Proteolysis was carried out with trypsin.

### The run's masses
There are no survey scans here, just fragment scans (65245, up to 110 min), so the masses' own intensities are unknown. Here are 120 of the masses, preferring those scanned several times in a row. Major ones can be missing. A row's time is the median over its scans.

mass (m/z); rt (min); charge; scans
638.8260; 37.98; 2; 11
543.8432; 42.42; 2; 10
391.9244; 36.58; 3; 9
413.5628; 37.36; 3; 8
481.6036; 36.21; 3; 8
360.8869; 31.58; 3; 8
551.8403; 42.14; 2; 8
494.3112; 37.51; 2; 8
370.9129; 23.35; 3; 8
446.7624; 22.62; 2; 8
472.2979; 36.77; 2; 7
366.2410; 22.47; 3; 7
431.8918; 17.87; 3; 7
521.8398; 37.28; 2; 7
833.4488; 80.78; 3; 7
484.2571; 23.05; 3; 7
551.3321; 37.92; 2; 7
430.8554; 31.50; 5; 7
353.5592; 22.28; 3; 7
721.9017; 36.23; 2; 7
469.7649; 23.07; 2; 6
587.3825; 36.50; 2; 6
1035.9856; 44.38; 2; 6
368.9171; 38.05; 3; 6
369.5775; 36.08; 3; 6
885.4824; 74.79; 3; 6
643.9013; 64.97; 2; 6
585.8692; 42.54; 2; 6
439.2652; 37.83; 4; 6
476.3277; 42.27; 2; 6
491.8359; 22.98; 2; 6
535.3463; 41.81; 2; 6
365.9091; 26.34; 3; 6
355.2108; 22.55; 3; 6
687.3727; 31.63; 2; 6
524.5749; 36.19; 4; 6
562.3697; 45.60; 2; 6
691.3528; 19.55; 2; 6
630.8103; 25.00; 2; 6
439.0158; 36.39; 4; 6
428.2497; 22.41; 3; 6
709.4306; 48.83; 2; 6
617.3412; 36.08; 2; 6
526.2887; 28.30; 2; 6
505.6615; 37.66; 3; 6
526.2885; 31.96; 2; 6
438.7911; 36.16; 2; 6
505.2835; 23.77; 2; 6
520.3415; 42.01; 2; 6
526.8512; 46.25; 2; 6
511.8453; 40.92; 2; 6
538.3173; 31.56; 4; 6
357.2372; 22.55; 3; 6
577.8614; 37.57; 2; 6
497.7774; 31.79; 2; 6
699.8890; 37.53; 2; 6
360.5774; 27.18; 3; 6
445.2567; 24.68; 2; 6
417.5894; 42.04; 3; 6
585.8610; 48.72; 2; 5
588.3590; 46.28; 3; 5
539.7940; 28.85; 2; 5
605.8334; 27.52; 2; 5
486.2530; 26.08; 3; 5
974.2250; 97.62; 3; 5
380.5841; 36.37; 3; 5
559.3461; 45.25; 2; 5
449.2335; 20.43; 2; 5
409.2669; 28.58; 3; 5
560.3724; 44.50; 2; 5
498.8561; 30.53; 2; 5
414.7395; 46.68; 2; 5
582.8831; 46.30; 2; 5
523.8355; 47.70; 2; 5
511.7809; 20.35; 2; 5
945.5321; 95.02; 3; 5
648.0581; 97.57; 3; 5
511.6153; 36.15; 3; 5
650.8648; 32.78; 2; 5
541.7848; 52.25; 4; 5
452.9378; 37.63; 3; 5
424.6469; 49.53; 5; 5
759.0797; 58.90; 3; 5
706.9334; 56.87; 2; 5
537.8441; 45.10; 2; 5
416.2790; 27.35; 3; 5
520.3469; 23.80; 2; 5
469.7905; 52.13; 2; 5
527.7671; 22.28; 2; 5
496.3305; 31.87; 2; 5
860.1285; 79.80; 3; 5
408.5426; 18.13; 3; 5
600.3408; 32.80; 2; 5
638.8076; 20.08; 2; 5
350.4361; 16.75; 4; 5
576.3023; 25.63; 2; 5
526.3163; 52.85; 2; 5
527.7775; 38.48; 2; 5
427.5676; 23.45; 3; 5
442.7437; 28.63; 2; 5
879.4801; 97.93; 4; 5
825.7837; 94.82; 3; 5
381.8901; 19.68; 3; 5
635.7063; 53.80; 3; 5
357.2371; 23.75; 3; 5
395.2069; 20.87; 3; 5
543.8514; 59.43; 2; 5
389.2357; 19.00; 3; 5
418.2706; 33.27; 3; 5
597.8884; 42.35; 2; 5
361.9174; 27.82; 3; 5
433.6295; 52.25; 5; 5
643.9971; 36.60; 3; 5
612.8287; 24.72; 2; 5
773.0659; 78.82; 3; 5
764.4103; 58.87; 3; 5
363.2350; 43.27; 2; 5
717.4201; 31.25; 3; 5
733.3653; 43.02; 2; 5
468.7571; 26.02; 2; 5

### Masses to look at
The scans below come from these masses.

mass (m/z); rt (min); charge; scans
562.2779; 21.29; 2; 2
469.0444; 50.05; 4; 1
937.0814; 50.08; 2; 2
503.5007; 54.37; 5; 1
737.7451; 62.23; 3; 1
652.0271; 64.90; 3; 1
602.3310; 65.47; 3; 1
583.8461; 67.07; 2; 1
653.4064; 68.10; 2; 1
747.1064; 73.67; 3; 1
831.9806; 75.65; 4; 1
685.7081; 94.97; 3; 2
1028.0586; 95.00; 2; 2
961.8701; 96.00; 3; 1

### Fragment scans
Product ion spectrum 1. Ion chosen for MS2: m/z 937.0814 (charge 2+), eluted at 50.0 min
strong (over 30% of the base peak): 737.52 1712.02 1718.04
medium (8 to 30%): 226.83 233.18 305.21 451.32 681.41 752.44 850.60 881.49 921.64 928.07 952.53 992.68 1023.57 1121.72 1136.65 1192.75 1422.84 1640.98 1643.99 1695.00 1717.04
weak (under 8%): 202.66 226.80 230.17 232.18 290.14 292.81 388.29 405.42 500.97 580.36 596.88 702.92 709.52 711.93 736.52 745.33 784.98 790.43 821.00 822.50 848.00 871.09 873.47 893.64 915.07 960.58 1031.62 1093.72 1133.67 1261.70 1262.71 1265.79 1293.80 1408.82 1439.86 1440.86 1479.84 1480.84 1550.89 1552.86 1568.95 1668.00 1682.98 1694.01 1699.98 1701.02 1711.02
Explained peaks:
b1+ 737.52
y1+ 451.32
precursor-H2O++ 928.07
b3+ 921.64
y8+ 1136.65
b2+ 850.60
y6+ 952.53
b5+ 1121.72
b8+ 1422.84
y4+ 752.44
y5+ 881.49
b6+ 1192.75
y7+ 1023.57
b4+ 992.68
y3+ 681.41
intact tag 305.21
y2+ 580.36
b7+ 1293.80
a1+ 709.52
a5+ 1093.72
b6++ 596.88
a3+ 893.64
b8++ 711.93
b8-H2O++ 702.92
Candidate: (+304.21)-K(+304.21)LAAEATEK(+304.21) 99%

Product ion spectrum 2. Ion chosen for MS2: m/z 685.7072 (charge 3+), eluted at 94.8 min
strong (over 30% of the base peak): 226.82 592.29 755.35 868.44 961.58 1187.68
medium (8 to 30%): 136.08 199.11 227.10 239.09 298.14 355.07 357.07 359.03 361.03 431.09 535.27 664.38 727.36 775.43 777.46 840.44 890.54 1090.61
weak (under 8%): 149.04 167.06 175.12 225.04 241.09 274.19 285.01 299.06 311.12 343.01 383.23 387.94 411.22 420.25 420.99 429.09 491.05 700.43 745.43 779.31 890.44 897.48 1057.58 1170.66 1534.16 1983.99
Explained peaks:
b4+ 755.35
b3+ 592.29
b5+ 868.44
y10+ 1187.68
y8+ 961.58
a4+ 727.36
y6+ 777.46
internal-PE 227.10
internal-PEA 298.14
y7+ 890.54
y5+ 664.38
Y immonium 136.08
y9+ 1090.61
internal-PE-CO 199.11
b2+ 535.27
a5+ 840.44
internal-LPEA 411.22
y1+ 175.12
y2+ 274.19
y10-NH3+ 1170.66
b1+ 420.25
Candidate: (+304.21)-DDGYLPEALLNYLVR 99%

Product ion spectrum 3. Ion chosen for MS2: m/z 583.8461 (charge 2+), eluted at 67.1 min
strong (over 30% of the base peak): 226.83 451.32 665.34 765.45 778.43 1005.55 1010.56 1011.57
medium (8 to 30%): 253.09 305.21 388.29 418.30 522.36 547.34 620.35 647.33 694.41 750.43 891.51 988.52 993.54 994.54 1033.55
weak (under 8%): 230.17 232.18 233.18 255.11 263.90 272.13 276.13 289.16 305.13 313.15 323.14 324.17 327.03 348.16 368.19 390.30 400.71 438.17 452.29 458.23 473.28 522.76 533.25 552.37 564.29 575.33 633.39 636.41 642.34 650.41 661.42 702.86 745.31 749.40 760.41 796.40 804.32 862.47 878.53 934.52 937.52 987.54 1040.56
Explained peaks:
b4+ 765.45
y5+ 620.35
b1+ 418.30
b3+ 694.41
intact tag 305.21
b2+ 547.34
y2-NH3+ 272.13
y6+ 749.40
y2+ 289.16
b5+ 878.53
precursor-NH3++ 575.33
a1+ 390.30
y4+ 473.28
Candidate: (+304.21)-LEFAINR 99%

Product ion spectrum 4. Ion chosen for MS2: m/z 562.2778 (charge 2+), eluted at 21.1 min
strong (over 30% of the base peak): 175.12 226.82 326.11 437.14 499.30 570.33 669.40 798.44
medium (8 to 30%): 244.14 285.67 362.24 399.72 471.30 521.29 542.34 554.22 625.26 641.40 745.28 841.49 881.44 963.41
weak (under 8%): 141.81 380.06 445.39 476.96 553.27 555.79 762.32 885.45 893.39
Explained peaks:
y1+ 175.12
y3-H2O+ 437.14
b3+ 570.33
y2+ 326.11
b5+ 798.44
b2+ 499.30
b4+ 669.40
a4+ 641.40
a3+ 542.34
y4+ 554.22
a2+ 471.30
b1+ 362.24
y5+ 625.26
b5++ 399.72
y6+ 762.32
precursor-H2O++ 553.27
Candidate: (+304.21)-GHAVEC(+47.98)R 90%

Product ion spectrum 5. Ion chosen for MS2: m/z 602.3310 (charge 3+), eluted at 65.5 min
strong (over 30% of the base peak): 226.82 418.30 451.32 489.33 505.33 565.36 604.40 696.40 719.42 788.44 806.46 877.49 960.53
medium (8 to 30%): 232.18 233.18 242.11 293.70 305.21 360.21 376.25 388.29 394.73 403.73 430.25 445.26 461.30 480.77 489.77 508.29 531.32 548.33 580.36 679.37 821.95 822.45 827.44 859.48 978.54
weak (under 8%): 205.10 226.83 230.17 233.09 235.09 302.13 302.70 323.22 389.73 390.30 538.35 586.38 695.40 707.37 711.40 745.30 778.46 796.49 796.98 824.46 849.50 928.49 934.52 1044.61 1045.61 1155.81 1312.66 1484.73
Explained peaks:
y2+ 565.36
y1+ 451.32
b4+ 719.42
y3+ 696.40
b7-H2O+ 960.53
b5+ 806.46
b5-H2O+ 788.44
b1+ 418.30
b2+ 505.33
b6+ 877.49
b3+ 604.40
b7+ 978.54
intact tag 305.21
y4+ 827.44
b6-H2O+ 859.48
y2-NH3+ 548.33
y3-NH3+ 679.37
b3-H2O+ 586.38
a1+ 390.30
internal-TM-CO 205.10
a6+ 849.50
internal-TM 233.09
internal-SVD 302.13
y5+ 928.49
a5+ 778.46
Candidate: (+304.21)-ISVDSATMMNK(+304.21) 99%

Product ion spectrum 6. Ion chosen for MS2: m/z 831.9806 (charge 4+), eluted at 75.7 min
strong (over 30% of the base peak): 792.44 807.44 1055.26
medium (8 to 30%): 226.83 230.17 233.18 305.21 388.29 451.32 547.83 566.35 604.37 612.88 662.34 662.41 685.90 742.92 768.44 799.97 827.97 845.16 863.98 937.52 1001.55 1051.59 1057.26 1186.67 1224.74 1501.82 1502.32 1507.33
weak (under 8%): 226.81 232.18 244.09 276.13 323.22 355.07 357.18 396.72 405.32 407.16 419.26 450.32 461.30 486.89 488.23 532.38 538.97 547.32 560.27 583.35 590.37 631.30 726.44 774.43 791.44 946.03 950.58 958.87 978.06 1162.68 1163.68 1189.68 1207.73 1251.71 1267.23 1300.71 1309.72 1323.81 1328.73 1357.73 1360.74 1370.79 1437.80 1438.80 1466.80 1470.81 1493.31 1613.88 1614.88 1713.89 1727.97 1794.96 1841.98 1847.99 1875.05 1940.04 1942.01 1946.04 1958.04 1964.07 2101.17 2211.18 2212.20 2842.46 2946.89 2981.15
Explained peaks:
y4+ 792.44
b8++ 807.44
y1+ 451.32
b3+ 662.34
b11++ 1001.55
b9++ 863.98
b13+++ 845.16
b5++ 604.37
y5++ 612.88
b6++ 685.90
intact tag 305.21
b10++ 937.52
y5+ 1224.74
y8++ 799.97
b4++ 547.83
y2+ 566.35
b7++ 742.92
y6++ 662.41
b1+ 419.26
y7++ 726.44
y11++ 978.06
b2+ 547.32
y4-H2O+ 774.43
b13++ 1267.23
y6+ 1323.81
b8+ isotope 1614.88
b16+++ 958.87
b16++ 1437.80
b8+ 1613.88
internal-VK(+304.21) 532.38
b6+ 1370.79
b5+ 1207.73
b12+ 2101.17
y4++ 396.72
internal-YNE 407.16
internal-NEI 357.18
internal-FQ 276.13
internal-QD 244.09
Candidate: (+304.21)-NQDK(+304.21)LYNEIFQVK(+304.21)PEDK(+304.21) 99%

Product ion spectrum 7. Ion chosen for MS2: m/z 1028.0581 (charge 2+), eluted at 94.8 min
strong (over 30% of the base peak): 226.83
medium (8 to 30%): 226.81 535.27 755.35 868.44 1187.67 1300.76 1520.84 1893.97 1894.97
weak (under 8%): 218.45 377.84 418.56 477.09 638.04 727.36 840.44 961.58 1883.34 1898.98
The same neutral mass as scan 2, at another charge and at about the same time. Recurring here: that scan's b2+, b4+, b5+, y8+ and y10+.
Explained peaks:
y13+ 1520.84
y10+ 1187.67
b4+ 755.35
y11+ 1300.76
b5+ 868.44
b2+ 535.27
a4+ 727.36
y8+ 961.58
a5+ 840.44
Candidate: (+304.21)-DDGYLPEALLNYLVR 90%

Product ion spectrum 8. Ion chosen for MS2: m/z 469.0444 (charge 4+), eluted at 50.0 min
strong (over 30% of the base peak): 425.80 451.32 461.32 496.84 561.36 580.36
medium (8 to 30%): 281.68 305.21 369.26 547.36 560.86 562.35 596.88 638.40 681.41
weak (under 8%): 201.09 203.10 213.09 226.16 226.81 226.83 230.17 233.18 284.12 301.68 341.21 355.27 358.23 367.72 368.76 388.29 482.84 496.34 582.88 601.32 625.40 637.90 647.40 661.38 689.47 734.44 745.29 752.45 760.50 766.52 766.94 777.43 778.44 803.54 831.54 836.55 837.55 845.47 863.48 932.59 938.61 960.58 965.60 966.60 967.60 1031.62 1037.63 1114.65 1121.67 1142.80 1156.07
The same neutral mass as scan 1, at another charge and at about the same time. The peaks in common include that scan's b6++, y1+, y2+, y3+ and y4+.
Explained peaks:
b5++ 561.36
b4++ 496.84
y1+ 451.32
b3++ 461.32
y2+ 580.36
b2++ 425.80
b6++ 596.88
b1++ 369.26
b7-H2O++ 638.40
y2-H2O+ 562.35
y3+ 681.41
y2-H2O++ 281.68
intact tag 305.21
b7++ 647.40
internal-AE 201.09
y4+ 752.45
y1++ 226.16
y4-H2O+ 734.44
y4-H2O++ 367.72
y3++ 341.21
y5-H2O+ 863.48
Candidate: (+304.21)-K(+304.21)LAAEATEK(+304.21) 99%

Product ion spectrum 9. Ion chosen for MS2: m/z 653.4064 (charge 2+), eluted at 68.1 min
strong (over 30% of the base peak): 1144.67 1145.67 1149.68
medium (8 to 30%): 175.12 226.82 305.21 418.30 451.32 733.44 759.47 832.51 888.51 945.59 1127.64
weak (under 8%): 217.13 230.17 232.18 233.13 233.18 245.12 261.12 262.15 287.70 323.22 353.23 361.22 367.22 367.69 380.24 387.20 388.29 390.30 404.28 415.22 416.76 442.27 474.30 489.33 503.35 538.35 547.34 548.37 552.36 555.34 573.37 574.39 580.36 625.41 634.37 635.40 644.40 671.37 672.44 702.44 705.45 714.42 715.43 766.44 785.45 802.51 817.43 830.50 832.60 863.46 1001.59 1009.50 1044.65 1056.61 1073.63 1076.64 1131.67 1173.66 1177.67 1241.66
Explained peaks:
b5+ 832.51
b4+ 733.44
y1+ 175.12
y7+ 759.47
y8+ 888.51
b6+ 945.59
b1+ 418.30
intact tag 305.21
precursor-H2O++ 644.40
b3+ 634.37
y2-NH3+ 245.12
b2+ 547.34
b7+ 1044.65
y2+ 262.15
a1+ 390.30
y3+ 361.22
y5+ 573.37
y7++ 380.24
b4-H2O+ 715.43
y4+ 474.30
y6+ 672.44
internal-ESVV 415.22
a4+ 705.45
Candidate: (+304.21)-LESVVIVSR 99%

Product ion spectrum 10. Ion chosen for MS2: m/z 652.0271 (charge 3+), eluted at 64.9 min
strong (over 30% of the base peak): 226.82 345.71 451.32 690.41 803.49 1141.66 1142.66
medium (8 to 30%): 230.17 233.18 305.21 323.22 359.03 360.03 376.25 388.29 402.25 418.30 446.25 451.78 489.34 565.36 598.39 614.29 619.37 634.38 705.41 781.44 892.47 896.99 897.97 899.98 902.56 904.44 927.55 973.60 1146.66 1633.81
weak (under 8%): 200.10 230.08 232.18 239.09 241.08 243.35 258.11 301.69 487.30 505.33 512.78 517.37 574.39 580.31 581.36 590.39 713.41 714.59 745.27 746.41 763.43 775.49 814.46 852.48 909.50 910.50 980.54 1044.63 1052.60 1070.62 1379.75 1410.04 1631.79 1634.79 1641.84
Explained peaks: nothing assigned
Candidate: no peptide assigned

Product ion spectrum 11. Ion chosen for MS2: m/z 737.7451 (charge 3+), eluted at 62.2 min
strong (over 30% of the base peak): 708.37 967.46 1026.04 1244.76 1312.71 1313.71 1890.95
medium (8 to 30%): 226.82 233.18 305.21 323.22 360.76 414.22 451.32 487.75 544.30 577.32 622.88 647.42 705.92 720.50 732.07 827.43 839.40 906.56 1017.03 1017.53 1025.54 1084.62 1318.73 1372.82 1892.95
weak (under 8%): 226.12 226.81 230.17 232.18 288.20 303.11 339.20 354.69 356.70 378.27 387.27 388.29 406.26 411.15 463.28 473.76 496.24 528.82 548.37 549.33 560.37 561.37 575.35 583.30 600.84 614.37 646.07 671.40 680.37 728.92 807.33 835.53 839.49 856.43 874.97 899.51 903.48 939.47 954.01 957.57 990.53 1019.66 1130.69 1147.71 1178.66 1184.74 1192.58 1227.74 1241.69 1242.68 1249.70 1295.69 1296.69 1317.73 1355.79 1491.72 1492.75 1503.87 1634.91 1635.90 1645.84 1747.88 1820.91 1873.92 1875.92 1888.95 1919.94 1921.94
Explained peaks:
y8+ 1244.76
b4+ 708.37
b6+ 967.46
b3+ 577.32
y8++ 622.88
b5+ 839.40
intact tag 305.21
y3++ 360.76
precursor-NH3+++ 732.07
y3+ 720.50
y5+ 906.56
y9+ 1372.82
y10+ 1503.87
y6+ 1019.66
b1+ 406.26
y13++ 903.48
y8-NH3+ 1227.74
a4+ 680.37
y9-NH3+ 1355.79
y7+ 1147.71
y8-NH3++ 614.37
a6+ 939.47
y4+ 835.53
b12-NH3++ 954.01
y12++ 874.97
b11+ 1491.72
a3+ 549.33
b2+ 463.28
internal-PQLADK(+304.21) 957.57
y2+ 288.20
a1+ 378.27
internal-PQL 339.20
y11+ 1634.91
b8+ 1192.58
internal-GNM 303.11
Candidate: (+304.21)-TGNMMQPQLADK(+304.21)IR 99%
Probable second peptide in the scan: (+304.21)-NGVHDFILVR, 2+, precursor 737.43. Ions: y3+ 387.27, b3+ 575.35, y5+ 647.42, b5+ 827.43, y7+ 899.51

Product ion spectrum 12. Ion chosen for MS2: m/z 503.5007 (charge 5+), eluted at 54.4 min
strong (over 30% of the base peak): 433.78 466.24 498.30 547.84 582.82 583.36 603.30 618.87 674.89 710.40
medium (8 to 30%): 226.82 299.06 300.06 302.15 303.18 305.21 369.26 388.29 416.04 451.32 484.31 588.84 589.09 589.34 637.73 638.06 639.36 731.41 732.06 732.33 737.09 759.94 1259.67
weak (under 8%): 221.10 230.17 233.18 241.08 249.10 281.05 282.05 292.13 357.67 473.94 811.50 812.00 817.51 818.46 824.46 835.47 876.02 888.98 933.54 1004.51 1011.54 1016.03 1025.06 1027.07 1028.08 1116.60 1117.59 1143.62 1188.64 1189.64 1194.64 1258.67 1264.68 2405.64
Explained peaks:
b3++ 498.30
b6++ 618.87
b4++ 547.84
y9++ 710.40
y6++ 582.82
y8++ 674.89
y3+ 466.24
b2++ 433.78
y4+ 603.30
intact tag 305.21
y7++ 639.36
b1++ 369.26
y5+ 732.33
b9+++ isotope 638.06
y4++ 302.15
y10++ 759.94
b9+++ 637.73
y2+ 303.18
y9+++ 473.94
y12++ 888.98
y11++ 824.46
y5-H2O++ 357.67
internal-YQ 292.13
Candidate: (+304.21)-K(+304.21)EEVAALK(+304.21)EHYQR 99%

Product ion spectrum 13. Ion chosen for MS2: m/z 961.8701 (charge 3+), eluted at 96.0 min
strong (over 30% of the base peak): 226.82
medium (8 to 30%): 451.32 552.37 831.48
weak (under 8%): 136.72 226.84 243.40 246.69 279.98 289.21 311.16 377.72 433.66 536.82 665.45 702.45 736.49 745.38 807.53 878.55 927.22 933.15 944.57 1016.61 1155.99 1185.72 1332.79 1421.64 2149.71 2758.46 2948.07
Explained peaks:
y2+ 552.37
b6+ 831.48
y1+ 451.32
y3+ 665.45
b7+ 944.57
y5+ 807.53
b10+ 1185.72
b11+ 1332.79
y4+ 736.49
b5+ 702.45
Candidate: (+304.21)-VGLGAEIAGLFSNDDELAAALTK(+304.21) 99%

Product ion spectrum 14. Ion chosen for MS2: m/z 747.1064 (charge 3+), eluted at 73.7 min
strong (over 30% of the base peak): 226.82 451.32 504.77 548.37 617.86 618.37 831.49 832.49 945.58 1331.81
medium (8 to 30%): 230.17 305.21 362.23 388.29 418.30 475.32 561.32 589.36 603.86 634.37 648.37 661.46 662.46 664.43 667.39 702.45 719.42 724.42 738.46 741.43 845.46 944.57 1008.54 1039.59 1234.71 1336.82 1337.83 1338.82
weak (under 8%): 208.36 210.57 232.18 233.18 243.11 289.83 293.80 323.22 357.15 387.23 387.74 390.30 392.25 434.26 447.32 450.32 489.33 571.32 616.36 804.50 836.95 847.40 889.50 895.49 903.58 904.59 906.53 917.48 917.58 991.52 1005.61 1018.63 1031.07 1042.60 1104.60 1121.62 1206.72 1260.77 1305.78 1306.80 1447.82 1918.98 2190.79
Explained peaks:
y1+ 451.32
b6++ 504.77
b8++ 617.86
b7++ 561.32
precursor-NH3+++ 741.43
y3+ 664.43
b9++ 667.39
b6+ 1008.54
intact tag 305.21
b10++ 724.42
b8+ 1234.71
b12++ 845.46
b7+ 1121.62
y5+ 906.53
a8+ 1206.72
y6+ 1005.61
y5-NH3+ 889.50
b10+ 1447.82
b6-NH3+ 991.52
b12-NH3++ 836.95
b7-NH3+ 1104.60
internal-NQN 357.15
Candidate: (+304.21)-VREGFDLLVNQNVK(+304.21) 99%
Probable second peptide in the scan: (+304.21)-GINLEIPK(+304.21), 2+, precursor 746.47. Ions: b2+ 475.32, y2+ 548.37, b3+ 589.36, y3+ 661.46, b4+ 702.45, b5+ 831.49, y5+ 903.58, b6+ 944.57

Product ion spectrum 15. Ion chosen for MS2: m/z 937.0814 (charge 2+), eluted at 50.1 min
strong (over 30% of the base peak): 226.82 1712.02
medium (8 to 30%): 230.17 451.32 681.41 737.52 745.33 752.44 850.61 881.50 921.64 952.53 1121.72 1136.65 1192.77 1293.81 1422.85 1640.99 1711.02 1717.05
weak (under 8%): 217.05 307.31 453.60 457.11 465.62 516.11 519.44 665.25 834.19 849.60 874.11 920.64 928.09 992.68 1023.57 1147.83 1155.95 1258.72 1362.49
Same precursor as scan 1 and at about the same time. Shared peaks include scan 1's b8+, y1+, y3+, y4+, y5+, y6+, y7+ and y8+.
Explained peaks:
b1+ 737.52
y4+ 752.44
b2+ 850.61
b3+ 921.64
y6+ 952.53
b7+ 1293.81
y1+ 451.32
y3+ 681.41
y5+ 881.50
b5+ 1121.72
b8+ 1422.85
b6+ 1192.77
y8+ 1136.65
b4+ 992.68
precursor-H2O++ 928.09
y7+ 1023.57
Candidate: (+304.21)-K(+304.21)LAAEATEK(+304.21) 99%

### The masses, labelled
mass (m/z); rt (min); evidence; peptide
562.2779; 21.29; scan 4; (+304.21)-GHAVEC(+47.98)R
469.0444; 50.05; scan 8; (+304.21)-K(+304.21)LAAEATEK(+304.21)
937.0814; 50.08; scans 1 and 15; (+304.21)-K(+304.21)LAAEATEK(+304.21)
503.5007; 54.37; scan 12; (+304.21)-K(+304.21)EEVAALK(+304.21)EHYQR
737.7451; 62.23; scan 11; (+304.21)-TGNMMQPQLADK(+304.21)IR
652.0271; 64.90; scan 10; unassigned
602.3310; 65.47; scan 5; (+304.21)-ISVDSATMMNK(+304.21)
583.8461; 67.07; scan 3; (+304.21)-LEFAINR
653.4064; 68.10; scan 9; (+304.21)-LESVVIVSR
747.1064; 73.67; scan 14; (+304.21)-VREGFDLLVNQNVK(+304.21)
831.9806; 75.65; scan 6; (+304.21)-NQDK(+304.21)LYNEIFQVK(+304.21)PEDK(+304.21)
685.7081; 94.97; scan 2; (+304.21)-DDGYLPEALLNYLVR
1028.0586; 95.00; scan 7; (+304.21)-DDGYLPEALLNYLVR
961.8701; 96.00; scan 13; (+304.21)-VGLGAEIAGLFSNDDELAAALTK(+304.21)